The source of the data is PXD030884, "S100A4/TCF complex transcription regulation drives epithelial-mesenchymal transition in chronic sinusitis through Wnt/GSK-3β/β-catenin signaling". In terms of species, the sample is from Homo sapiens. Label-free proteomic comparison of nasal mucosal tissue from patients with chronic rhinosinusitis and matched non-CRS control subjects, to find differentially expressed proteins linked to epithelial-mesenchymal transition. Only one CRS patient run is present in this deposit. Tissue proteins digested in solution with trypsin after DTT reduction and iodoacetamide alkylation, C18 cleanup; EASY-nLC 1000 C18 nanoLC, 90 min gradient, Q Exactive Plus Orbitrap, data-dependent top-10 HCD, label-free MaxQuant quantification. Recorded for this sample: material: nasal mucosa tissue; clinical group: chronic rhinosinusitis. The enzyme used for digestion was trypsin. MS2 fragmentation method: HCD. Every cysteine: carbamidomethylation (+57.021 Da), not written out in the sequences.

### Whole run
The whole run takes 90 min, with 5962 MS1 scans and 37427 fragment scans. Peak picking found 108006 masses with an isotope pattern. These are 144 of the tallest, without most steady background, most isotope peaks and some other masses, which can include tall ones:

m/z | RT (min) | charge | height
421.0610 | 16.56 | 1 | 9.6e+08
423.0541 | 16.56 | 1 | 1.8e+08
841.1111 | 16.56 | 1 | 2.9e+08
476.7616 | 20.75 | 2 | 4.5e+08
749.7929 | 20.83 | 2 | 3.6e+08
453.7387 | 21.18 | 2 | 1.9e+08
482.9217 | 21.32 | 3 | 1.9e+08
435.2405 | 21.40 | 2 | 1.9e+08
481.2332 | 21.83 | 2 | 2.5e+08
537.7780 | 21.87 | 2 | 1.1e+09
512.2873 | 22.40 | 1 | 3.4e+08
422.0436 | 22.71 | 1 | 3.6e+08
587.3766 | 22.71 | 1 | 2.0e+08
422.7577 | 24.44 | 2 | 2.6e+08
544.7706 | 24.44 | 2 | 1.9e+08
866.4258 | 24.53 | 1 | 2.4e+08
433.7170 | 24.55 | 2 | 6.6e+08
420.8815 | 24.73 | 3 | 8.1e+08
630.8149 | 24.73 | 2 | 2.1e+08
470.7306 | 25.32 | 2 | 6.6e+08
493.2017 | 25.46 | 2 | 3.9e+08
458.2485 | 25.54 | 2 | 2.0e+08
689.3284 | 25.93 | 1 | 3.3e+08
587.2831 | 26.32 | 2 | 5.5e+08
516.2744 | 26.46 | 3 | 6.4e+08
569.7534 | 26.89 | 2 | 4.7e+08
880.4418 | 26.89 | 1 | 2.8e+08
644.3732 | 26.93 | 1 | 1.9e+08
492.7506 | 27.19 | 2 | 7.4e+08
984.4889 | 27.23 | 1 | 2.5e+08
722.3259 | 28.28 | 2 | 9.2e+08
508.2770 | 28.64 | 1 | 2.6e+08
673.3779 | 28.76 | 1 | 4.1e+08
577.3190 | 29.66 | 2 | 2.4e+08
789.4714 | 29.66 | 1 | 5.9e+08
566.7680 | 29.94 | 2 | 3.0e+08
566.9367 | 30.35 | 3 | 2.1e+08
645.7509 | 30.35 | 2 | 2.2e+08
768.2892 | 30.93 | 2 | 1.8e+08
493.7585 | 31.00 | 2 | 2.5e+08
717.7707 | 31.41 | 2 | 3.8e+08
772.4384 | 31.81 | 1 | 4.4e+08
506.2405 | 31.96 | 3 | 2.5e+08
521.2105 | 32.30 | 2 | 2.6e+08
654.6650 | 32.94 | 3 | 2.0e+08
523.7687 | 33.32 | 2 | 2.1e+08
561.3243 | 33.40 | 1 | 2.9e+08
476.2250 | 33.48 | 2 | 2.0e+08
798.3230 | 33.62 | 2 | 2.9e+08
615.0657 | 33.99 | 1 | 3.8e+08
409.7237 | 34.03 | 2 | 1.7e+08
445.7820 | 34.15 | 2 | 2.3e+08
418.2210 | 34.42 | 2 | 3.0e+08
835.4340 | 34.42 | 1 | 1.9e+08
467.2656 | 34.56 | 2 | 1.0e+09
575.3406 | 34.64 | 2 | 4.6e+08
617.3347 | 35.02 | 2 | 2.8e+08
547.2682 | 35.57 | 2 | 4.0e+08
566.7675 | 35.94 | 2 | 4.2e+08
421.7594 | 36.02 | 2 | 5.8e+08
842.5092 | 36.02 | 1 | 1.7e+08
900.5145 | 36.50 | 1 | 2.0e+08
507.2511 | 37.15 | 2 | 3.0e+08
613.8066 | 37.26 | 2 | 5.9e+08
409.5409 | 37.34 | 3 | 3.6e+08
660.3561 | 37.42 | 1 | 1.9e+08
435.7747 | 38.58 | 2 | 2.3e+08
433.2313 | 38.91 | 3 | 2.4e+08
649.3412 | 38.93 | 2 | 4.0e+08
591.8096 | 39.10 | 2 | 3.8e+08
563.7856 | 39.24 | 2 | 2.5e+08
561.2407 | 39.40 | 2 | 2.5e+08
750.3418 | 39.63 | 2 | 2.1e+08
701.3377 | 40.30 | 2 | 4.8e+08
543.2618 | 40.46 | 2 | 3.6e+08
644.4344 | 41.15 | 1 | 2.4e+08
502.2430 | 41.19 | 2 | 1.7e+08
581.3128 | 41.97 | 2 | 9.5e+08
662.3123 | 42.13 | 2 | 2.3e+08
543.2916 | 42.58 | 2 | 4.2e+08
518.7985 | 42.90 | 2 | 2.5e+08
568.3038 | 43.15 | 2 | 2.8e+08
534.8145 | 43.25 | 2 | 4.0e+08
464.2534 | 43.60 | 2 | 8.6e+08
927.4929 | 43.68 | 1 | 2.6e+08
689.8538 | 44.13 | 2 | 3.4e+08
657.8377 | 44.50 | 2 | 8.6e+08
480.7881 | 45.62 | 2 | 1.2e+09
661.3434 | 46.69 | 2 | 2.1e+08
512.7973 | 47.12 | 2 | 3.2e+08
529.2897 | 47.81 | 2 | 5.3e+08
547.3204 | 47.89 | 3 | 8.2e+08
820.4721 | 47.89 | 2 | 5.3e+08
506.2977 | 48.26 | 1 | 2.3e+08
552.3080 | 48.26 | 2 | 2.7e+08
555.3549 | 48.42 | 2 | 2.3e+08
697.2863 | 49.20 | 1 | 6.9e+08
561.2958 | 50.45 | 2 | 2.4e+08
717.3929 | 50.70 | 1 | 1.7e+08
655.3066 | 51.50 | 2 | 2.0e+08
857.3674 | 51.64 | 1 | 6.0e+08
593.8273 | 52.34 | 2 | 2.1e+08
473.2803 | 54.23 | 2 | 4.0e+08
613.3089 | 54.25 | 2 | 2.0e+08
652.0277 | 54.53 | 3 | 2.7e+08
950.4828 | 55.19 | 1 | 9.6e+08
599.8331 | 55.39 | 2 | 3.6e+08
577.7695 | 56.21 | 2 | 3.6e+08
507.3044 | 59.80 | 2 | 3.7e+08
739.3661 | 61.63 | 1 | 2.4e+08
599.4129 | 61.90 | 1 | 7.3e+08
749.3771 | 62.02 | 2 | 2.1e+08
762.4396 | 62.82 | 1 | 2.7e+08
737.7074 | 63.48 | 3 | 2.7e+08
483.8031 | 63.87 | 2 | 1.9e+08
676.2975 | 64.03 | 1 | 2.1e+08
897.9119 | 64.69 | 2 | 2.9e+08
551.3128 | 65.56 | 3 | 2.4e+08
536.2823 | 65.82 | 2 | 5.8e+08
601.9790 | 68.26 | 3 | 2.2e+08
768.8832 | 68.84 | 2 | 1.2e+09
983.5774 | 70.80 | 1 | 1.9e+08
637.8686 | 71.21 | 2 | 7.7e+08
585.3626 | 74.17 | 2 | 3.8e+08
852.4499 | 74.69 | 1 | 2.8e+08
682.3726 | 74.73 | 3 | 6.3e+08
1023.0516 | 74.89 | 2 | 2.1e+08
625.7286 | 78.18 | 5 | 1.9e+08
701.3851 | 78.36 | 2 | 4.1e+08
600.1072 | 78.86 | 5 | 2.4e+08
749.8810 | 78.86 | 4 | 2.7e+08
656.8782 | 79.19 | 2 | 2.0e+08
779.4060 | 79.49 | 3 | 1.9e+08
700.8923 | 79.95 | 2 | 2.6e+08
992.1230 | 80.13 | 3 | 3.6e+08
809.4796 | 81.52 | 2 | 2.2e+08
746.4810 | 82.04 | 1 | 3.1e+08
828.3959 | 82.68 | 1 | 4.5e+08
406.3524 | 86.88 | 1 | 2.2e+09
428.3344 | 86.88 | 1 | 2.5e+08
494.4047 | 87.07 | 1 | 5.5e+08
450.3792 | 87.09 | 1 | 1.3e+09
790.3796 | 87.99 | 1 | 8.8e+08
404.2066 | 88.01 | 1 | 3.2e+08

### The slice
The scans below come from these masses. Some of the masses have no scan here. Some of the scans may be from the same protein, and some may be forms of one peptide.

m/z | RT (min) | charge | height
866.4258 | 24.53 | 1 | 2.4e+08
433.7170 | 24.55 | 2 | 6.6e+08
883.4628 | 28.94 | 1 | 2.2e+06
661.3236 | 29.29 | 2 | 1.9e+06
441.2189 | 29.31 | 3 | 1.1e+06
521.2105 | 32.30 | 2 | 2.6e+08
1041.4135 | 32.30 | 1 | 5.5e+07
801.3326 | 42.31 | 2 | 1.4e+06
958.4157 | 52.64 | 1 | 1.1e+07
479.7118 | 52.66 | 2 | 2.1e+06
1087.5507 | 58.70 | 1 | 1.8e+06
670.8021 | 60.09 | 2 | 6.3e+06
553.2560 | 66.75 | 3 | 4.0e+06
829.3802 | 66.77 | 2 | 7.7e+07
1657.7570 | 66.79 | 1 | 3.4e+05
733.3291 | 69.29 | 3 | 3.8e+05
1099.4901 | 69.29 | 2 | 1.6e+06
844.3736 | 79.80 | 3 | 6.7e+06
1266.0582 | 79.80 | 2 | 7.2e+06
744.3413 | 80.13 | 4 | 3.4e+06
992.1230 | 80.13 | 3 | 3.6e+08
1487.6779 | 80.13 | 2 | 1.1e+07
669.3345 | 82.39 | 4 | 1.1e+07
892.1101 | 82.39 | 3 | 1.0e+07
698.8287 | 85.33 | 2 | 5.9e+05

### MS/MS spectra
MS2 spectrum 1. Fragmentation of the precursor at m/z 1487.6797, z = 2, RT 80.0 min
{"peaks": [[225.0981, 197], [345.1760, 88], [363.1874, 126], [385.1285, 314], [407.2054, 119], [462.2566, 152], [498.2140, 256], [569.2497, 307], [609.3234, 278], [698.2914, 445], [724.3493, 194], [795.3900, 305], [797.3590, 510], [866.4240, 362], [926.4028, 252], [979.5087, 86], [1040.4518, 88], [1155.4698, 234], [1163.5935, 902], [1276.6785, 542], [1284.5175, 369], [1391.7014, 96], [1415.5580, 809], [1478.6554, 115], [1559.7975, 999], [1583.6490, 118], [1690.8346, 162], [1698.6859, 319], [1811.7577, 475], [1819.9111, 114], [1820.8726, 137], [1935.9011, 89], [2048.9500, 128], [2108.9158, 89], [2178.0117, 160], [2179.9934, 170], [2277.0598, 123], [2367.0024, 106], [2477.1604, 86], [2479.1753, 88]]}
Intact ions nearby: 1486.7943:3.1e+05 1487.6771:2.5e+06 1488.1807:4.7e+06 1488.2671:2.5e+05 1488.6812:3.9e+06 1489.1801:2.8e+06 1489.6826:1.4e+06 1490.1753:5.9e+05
Candidate: SHCIAEVENDEMPADLPSLAADFVESK, probability 99%
From: Albumin (ALB, P02768)
Fragment assignments: y15 at 1559.7975, y11 at 1163.5935, b12 at 1415.5580, y12 at 1276.6785, b7 at 797.3590, b16 at 1811.7577, b6 at 698.2914, b11 at 1284.5175, y8 at 866.4240, b15 at 1698.6859, b3 at 385.1285, b5 at 569.2497, y7 at 795.3900, y5 at 609.3234, b4 at 498.2140, b8 at 926.4028, b10 at 1155.4698, b2 at 225.0981, y6 at 724.3493, y16 at 1690.8346, y4 at 462.2566, y19 at 2048.9500, y3 at 363.1874, y21 at 2277.0598, b14 at 1583.6490, y13 at 1391.7014, b19 at 2108.9158, b9 at 1040.4518, y3-H2O at 345.1760, y9 at 979.5087, y23 at 2477.1604

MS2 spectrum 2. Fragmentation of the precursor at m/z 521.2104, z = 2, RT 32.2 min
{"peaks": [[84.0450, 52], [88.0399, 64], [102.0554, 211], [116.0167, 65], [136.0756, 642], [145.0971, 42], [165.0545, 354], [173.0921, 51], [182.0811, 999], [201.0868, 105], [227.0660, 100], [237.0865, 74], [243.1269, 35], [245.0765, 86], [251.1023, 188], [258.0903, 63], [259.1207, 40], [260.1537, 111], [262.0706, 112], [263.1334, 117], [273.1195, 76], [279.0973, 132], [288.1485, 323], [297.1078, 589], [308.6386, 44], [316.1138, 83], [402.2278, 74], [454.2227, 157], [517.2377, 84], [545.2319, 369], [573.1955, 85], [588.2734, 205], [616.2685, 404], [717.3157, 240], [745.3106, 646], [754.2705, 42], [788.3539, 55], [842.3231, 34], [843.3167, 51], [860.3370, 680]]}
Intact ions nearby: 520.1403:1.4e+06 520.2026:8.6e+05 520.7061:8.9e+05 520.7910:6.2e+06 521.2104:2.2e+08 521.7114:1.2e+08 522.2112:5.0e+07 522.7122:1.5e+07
Candidate: RMPCAEDY, probability 98%
From: Albumin (ALB, P02768)
Fragment assignments: y1 at 182.0811, b7 at 860.3370, b6 at 745.3106, imm(Y) at 136.0756, y2 at 297.1078, b5 at 616.2685, b4 at 545.2319, b2 at 288.1485, a6 at 717.3157, imm(E) at 102.0554, a5 at 588.2734, y2-H2O at 279.0973, a2 at 260.1537, internal-AE at 201.0868, internal-ED-H2O at 227.0660, internal-ED at 245.0765, internal-PCAED at 573.1955, a4 at 517.2377, internal-AED at 316.1138, b4(2+) at 273.1195, imm(D) at 88.0399, internal-PC at 258.0903, imm(E-H2O) at 84.0450, internal-AE-CO at 173.0921, b7-NH3 at 843.3167, b5(2+) at 308.6386, y6 at 754.2705, b7-H2O at 842.3231

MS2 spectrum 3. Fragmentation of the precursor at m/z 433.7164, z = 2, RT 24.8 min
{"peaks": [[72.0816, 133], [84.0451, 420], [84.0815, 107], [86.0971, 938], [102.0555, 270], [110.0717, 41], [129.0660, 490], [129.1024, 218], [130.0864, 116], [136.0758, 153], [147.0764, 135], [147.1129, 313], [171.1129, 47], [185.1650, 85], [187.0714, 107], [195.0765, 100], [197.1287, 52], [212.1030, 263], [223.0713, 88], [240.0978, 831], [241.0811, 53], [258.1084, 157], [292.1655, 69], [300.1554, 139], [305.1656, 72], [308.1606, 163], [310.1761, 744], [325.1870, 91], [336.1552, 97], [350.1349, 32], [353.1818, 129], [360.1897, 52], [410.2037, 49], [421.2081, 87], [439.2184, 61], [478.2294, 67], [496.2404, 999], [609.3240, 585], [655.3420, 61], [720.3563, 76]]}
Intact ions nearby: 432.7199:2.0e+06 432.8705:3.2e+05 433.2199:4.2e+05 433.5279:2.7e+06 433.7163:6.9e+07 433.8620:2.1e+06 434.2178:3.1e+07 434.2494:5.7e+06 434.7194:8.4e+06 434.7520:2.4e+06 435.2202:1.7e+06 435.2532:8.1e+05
Candidate: EQLGEYK, probability 99%
From: Albumin (ALB, P02768)
Fragment assignments: y4 at 496.2404, imm(L/I) at 86.0971, b2-H2O at 240.0978, y2 at 310.1761, y5 at 609.3240, imm(E-H2O) at 84.0451, y1 at 147.1129, a1 at 102.0555, y1-H2O at 129.1024, b2 at 258.1084, imm(Y) at 136.0758, internal-LGE at 300.1554, b3-H2O at 353.1818, y1-NH3 at 130.0864, imm(K-NH3) at 84.0815, internal-GE at 187.0714, y3-H2O at 421.2081, y6-NH3 at 720.3563, y5(2+) at 305.1656, y2-H2O at 292.1655, y4-H2O at 478.2294, y3 at 439.2184, b2-NH3 at 241.0811, y6-H2O(2+) at 360.1897, b4-H2O at 410.2037, internal-LG at 171.1129, internal-GEY at 350.1349

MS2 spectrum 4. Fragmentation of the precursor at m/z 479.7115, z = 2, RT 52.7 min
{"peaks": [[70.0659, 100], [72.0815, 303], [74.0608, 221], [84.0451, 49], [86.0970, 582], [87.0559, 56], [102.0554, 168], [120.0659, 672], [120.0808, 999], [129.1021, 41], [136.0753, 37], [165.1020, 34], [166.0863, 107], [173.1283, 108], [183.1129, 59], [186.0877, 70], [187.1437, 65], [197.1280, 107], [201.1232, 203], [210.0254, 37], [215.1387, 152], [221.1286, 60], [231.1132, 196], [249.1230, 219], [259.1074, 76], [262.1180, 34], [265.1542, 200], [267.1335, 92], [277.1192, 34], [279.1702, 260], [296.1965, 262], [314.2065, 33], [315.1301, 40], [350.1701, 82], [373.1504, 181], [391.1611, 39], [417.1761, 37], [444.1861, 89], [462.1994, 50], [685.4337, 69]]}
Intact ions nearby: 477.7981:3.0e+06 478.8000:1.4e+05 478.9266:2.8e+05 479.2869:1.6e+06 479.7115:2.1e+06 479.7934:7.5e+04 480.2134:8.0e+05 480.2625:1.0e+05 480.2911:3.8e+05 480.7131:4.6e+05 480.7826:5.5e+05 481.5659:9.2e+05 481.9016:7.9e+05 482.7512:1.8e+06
Candidate: EFNAETFT, probability 99%
From: Albumin (ALB, P02768)
Fragment assignments: imm(F) at 120.0808, y1 at 120.0659, imm(T) at 74.0608, a2 at 249.1230, b3-H2O at 373.1504, a1 at 102.0554, y2 at 267.1335, b4-H2O at 444.1861, y3-H2O at 350.1701, b2-H2O at 259.1074, internal-NA at 186.0877, imm(N) at 87.0559, b4 at 462.1994, imm(E-H2O) at 84.0451, internal-NAE at 315.1301, b3 at 391.1611, b2 at 277.1192, internal-FN at 262.1180

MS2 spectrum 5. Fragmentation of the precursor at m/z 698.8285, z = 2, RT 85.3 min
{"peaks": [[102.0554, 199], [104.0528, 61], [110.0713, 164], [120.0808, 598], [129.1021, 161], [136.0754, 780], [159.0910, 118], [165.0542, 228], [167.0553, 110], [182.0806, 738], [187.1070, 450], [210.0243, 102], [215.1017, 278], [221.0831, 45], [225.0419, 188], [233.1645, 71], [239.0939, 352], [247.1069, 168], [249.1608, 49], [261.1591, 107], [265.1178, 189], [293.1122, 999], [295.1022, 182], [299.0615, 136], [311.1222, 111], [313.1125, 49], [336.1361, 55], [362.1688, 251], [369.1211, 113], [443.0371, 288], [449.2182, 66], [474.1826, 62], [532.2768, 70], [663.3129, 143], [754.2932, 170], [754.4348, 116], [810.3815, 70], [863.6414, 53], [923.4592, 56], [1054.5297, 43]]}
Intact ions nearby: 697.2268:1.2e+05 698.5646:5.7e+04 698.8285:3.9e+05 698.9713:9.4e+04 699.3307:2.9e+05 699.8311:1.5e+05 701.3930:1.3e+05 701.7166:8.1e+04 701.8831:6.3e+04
Candidate: DVFLGMFLYEY, probability 99%
From: Albumin (ALB, P02768)
Fragment assignments: y2-H2O at 293.1122, imm(Y) at 136.0754, y1 at 182.0806, imm(F) at 120.0808, a2 at 187.1070, b2 at 215.1017, b3 at 362.1688, imm(E) at 102.0554, b6 at 663.3129, y2 at 311.1222, internal-FL at 261.1591, internal-FL-CO at 233.1645, b5 at 532.2768, b7 at 810.3815, internal-FLGM at 449.2182, y3 at 474.1826, imm(M) at 104.0528, b8 at 923.4592, internal-GMF at 336.1361

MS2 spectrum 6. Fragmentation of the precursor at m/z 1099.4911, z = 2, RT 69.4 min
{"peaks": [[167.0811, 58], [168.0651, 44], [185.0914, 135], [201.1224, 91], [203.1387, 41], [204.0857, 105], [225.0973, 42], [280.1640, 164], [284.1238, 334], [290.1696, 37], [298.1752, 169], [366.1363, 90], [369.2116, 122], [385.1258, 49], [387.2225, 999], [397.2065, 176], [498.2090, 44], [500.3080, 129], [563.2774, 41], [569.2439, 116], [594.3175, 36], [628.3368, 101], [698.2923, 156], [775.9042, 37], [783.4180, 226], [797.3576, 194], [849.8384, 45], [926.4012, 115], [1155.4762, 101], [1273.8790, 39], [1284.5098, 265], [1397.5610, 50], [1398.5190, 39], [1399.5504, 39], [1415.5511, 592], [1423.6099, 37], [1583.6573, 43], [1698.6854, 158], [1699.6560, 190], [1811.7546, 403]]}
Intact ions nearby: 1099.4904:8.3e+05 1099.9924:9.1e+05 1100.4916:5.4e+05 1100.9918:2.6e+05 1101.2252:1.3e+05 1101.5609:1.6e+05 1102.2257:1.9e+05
Against scan 1, this peptide measures about 776.38 Da lighter. Shared peaks include scan 1's b7, b8, b10, b11, b12, b14, b15 and b16. Shifted by that mass: that scan's y11 to 387.2225 (y4 here), y12 to 500.3080 (y5 here), y15 to 783.4180 (y8 here).
Candidate: SHCIAEVENDEMPADLPSLA, probability 99%
From: Albumin (ALB, P02768)
Fragment assignments: y4 at 387.2225, b12 at 1415.5511, b16 at 1811.7546, internal-PAD at 284.1238, b11 at 1284.5098, y8 at 783.4180, b7 at 797.3576, internal-PADL at 397.2065, internal-LPS at 298.1752, internal-LPS-H2O at 280.1640, b15 at 1698.6854, b6 at 698.2923, internal-PS at 185.0914, y5 at 500.3080, y4-H2O at 369.2116, b5 at 569.2439, b8 at 926.4012, b10 at 1155.4762, internal-SL at 201.1224, internal-PS-H2O at 167.0811, b3 at 385.1258, b15(2+) at 849.8384, b4 at 498.2090, b14 at 1583.6573, b2 at 225.0973, y2 at 203.1387, b12-NH3 at 1398.5190, y3 at 290.1696

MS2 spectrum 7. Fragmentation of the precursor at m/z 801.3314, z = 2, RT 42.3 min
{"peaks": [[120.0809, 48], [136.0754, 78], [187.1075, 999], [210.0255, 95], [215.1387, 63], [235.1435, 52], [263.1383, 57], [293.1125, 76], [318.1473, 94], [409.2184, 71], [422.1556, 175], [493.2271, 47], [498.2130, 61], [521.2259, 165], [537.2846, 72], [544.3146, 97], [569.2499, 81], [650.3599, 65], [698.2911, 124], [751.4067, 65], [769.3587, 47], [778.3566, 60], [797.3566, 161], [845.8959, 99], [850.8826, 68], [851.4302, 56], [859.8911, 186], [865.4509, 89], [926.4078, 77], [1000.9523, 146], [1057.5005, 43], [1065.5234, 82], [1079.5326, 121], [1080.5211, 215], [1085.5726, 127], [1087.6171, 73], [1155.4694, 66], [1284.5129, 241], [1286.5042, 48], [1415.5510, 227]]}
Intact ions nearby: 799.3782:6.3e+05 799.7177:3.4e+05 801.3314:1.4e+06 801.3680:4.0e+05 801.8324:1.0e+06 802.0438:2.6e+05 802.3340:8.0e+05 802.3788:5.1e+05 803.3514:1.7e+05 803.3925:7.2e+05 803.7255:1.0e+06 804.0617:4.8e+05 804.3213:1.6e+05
Against scan 6, the neutral mass is about 596.32 Da lighter. The peaks in common include scan 6's b4, b5, b6, b7, b8, b10, b11 and b12.
Candidate: SHCIAEVENDEMPA, probability 99%
From: Albumin (ALB, P02768)
Fragment assignments: y2 at 187.1075, b11 at 1284.5129, b12 at 1415.5510, b7 at 797.3566, b6 at 698.2911, y3 at 318.1473, b5 at 569.2499, b8 at 926.4078, b10 at 1155.4694, b4 at 498.2130

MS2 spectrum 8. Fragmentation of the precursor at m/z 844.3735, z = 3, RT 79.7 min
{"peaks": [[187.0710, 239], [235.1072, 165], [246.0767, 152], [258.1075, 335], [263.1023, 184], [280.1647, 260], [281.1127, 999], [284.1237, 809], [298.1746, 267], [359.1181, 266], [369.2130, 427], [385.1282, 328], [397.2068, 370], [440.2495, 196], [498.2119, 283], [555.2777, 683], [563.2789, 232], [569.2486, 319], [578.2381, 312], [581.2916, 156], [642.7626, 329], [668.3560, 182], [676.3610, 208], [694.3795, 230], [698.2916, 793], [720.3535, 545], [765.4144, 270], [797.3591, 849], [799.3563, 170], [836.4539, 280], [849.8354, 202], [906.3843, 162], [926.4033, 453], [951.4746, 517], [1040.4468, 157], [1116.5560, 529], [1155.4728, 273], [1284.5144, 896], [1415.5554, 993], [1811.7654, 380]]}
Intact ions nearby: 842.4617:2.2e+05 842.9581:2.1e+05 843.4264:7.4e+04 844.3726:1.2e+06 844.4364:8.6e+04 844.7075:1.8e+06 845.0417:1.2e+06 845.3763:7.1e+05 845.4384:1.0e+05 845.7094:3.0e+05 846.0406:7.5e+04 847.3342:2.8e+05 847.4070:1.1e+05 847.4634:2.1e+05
Relative to scan 6, the neutral mass is about 333.13 Da heavier. Recurring here: that scan's b6, b7, b8, b10, b11, b12, b15(2+) and b16. Moved by the same mass: that scan's y4 to 720.3535 (y7 here), y8 to 1116.5560 (y11 here).
Candidate: SHCIAEVENDEMPADLPSLAADF, probability 99%
From: Albumin (ALB, P02768)
Fragment assignments: y2 at 281.1127, b12 at 1415.5554, b11 at 1284.5144, b7 at 797.3591, internal-PAD at 284.1237, b6 at 698.2916, internal-PSLAAD at 555.2777, y7 at 720.3535, y11 at 1116.5560, b8 at 926.4033, internal-PSLA at 369.2130, b16 at 1811.7654, internal-PADL at 397.2068, internal-AAD at 258.1075, b11(2+) at 642.7626, b3 at 385.1282, b5 at 569.2486, b10(2+) at 578.2381, b4 at 498.2119, b10 at 1155.4728, internal-LPS at 298.1746, internal-END at 359.1181, internal-LPS-H2O at 280.1647, internal-AD at 187.0710, b15(2+) at 849.8354, internal-PSLAA at 440.2495, y2-H2O at 263.1023, b16(2+) at 906.3843, b9 at 1040.4468, internal-PADLPS at 581.2916

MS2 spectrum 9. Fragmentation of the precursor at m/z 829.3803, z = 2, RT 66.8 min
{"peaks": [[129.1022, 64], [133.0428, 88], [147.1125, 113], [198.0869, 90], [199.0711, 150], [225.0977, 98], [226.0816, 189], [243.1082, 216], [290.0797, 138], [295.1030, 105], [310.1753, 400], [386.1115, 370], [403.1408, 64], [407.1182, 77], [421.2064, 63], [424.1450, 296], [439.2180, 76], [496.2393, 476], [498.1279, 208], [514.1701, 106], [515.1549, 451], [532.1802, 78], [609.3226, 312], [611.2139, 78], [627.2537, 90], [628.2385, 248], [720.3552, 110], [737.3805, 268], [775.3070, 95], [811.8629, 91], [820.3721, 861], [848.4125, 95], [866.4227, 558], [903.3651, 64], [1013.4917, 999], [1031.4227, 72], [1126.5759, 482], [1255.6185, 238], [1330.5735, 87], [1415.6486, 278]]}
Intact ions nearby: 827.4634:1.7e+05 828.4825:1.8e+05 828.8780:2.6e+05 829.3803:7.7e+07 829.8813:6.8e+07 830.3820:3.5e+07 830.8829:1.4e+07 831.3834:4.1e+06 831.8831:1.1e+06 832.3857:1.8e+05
Against scan 3, the neutral mass is about 791.33 Da heavier. Recurring here: scan 3's y1, y2, y3, y4 and y5.
Candidate: QNCELFEQLGEYK, probability 99%
From: Albumin (ALB, P02768)
Fragment assignments: y8 at 1013.4917, parent-H2O(2+) at 820.3721, y7 at 866.4227, y9 at 1126.5759, y4 at 496.2393, b4-NH3 at 515.1549, y2 at 310.1753, b3-NH3 at 386.1115, y5 at 609.3226, y11 at 1415.6486, y6 at 737.3805, b5-NH3 at 628.2385, y10 at 1255.6185, b2 at 243.1082, b2-NH3 at 226.0816, internal-CE at 290.0797, y1 at 147.1125, y6-NH3 at 720.3552, b4-H2O at 514.1701, b2-H2O at 225.0977, y7-H2O at 848.4125, b6-NH3 at 775.3070, b5-H2O at 627.2537, imm(C(cam)) at 133.0428, b11-H2O at 1330.5735, b4 at 532.1802, y3 at 439.2180, b8-H2O at 1031.4227, y1-H2O at 129.1022, b3 at 403.1408, b7-H2O at 903.3651, y3-H2O at 421.2064

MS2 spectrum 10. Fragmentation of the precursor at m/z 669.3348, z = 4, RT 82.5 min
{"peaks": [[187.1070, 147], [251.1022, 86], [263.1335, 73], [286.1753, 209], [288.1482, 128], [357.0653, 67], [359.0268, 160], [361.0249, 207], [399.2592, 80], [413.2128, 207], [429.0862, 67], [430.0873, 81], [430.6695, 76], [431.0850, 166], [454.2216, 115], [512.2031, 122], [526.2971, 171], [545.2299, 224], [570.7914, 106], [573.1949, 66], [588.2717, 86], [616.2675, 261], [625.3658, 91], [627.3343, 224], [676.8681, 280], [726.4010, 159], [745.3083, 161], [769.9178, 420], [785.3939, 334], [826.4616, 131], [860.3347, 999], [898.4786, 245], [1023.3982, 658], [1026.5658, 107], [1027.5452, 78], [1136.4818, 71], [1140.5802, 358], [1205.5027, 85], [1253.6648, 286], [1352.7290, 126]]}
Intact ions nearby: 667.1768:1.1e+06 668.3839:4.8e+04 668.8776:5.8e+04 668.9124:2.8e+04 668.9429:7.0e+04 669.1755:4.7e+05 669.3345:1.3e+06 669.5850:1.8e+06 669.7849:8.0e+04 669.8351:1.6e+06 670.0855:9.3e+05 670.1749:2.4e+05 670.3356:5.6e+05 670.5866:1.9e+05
Relative to scan 2, the neutral mass is about 1632.90 Da heavier. Recurring here: scan 2's b2, b4, b5, b6 and b7.
Candidate: RMPCAEDYLSVVLNQLCVLHEK, probability 99%
From: Albumin (ALB, P02768)
Fragment assignments: b7 at 860.3347, b8 at 1023.3982, y13(2+) at 769.9178, y9 at 1140.5802, y6 at 785.3939, y10 at 1253.6648, y11(2+) at 676.8681, b5 at 616.2675, y7 at 898.4786, y10(2+) at 627.3343, b4 at 545.2299, internal-SVV at 286.1753, y3 at 413.2128, y4 at 526.2971, b6 at 745.3083, y12(2+) at 726.4010, internal-SV at 187.1070, y14(2+) at 826.4616, b2 at 288.1482, y11 at 1352.7290, b8(2+) at 512.2031, y9(2+) at 570.7914, y5 at 625.3658, a5 at 588.2717, b10-H2O at 1205.5027, internal-LSVV at 399.2592, b7(2+) at 430.6695, b9 at 1136.4818, internal-PCAED at 573.1949

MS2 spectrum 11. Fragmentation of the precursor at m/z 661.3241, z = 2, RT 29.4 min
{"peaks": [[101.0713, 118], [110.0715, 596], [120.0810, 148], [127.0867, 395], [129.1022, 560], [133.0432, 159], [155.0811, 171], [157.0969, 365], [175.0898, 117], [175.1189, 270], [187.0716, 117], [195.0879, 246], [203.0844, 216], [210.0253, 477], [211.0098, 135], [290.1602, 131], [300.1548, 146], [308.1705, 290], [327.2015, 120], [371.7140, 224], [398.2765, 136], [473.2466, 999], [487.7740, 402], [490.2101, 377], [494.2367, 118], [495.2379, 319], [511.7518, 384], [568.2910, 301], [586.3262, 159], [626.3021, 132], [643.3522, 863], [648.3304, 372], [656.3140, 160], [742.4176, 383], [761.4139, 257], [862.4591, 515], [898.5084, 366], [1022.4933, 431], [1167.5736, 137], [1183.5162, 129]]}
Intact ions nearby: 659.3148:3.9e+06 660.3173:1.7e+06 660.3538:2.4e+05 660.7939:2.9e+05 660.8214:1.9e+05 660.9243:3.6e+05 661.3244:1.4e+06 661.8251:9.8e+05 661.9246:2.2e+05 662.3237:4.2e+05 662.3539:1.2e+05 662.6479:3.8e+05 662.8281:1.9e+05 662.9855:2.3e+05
Candidate: ADICTLSEKER, probability 99%
From: Albumin (ALB, P02768)
Fragment assignments: y7 at 862.4591, y8 at 1022.4933, y8(2+) at 511.7518, y5 at 648.3304, y9(2+) at 568.2910, y1 at 175.1189, y6 at 761.4139, imm(C(cam)) at 133.0432, b3 at 300.1548, b2 at 187.0716

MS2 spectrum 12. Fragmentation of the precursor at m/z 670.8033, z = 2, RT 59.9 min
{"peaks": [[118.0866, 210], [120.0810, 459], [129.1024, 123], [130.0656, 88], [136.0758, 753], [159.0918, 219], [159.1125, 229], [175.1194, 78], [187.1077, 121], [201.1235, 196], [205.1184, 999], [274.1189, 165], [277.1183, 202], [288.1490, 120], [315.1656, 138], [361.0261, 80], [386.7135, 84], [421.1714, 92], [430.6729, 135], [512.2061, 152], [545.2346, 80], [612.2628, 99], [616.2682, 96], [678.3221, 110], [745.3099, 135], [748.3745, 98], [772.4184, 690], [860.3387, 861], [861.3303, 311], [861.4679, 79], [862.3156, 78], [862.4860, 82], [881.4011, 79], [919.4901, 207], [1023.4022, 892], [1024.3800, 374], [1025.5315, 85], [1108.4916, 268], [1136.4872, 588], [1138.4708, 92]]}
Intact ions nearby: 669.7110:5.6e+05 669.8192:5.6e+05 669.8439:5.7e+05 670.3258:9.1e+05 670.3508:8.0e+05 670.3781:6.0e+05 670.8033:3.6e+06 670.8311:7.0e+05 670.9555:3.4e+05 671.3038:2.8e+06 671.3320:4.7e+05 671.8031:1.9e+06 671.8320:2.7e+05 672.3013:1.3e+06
Compared with scan 2, this peptide measures about 299.19 Da heavier. Recurring here: scan 2's b2, b4, b5, b6 and b7.
Candidate: RMPCAEDYLSV, probability 99%
From: Albumin (ALB, P02768)
Fragment assignments: y2 at 205.1184, b8 at 1023.4022, b7 at 860.3387, imm(Y) at 136.0758, b9 at 1136.4872, a9 at 1108.4916, y1 at 118.0866, internal-LS at 201.1235, b8(2+) at 512.2061, b7(2+) at 430.6729, b6 at 745.3099, y2-H2O at 187.1077, b2 at 288.1490, b10(2+) at 612.2628, b5 at 616.2682, b4 at 545.2346

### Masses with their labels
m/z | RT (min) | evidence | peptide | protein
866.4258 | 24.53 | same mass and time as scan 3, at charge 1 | EQLGEYK | ALB
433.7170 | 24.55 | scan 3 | EQLGEYK | ALB
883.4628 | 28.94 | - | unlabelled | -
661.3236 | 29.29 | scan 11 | ADICTLSEKER | ALB
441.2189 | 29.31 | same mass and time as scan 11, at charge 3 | ADICTLSEKER | ALB
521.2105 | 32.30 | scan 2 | RMPCAEDY | ALB
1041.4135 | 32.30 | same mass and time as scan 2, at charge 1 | RMPCAEDY | ALB
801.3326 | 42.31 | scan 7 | SHCIAEVENDEMPA | ALB
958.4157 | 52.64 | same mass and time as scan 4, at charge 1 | EFNAETFT | ALB
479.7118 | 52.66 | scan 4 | EFNAETFT | ALB
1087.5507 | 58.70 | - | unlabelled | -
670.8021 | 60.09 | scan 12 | RMPCAEDYLSV | ALB
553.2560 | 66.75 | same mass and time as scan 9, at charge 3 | QNCELFEQLGEYK | ALB
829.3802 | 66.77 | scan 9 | QNCELFEQLGEYK | ALB
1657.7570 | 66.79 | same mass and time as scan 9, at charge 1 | QNCELFEQLGEYK | ALB
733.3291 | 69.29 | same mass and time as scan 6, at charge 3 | SHCIAEVENDEMPADLPSLA | ALB
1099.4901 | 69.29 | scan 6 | SHCIAEVENDEMPADLPSLA | ALB
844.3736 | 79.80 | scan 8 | SHCIAEVENDEMPADLPSLAADF | ALB
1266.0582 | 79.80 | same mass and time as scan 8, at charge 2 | SHCIAEVENDEMPADLPSLAADF | ALB
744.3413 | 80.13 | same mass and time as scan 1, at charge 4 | SHCIAEVENDEMPADLPSLAADFVESK | ALB
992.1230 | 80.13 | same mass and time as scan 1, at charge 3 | SHCIAEVENDEMPADLPSLAADFVESK | ALB
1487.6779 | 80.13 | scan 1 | SHCIAEVENDEMPADLPSLAADFVESK | ALB
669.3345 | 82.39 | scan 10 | RMPCAEDYLSVVLNQLCVLHEK | ALB
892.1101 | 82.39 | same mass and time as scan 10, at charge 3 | RMPCAEDYLSVVLNQLCVLHEK | ALB
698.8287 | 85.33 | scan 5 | DVFLGMFLYEY | ALB

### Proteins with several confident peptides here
- Scans 1, 2, 3, 4, 5, 6, 7, 8, 9, 10, 11 and 12: 12 peptides of Albumin (ALB, P02768). These scans cover residues 311-337, 348-358, 414-426, 469-490, 525-532 and 535-545 of its 609 residues.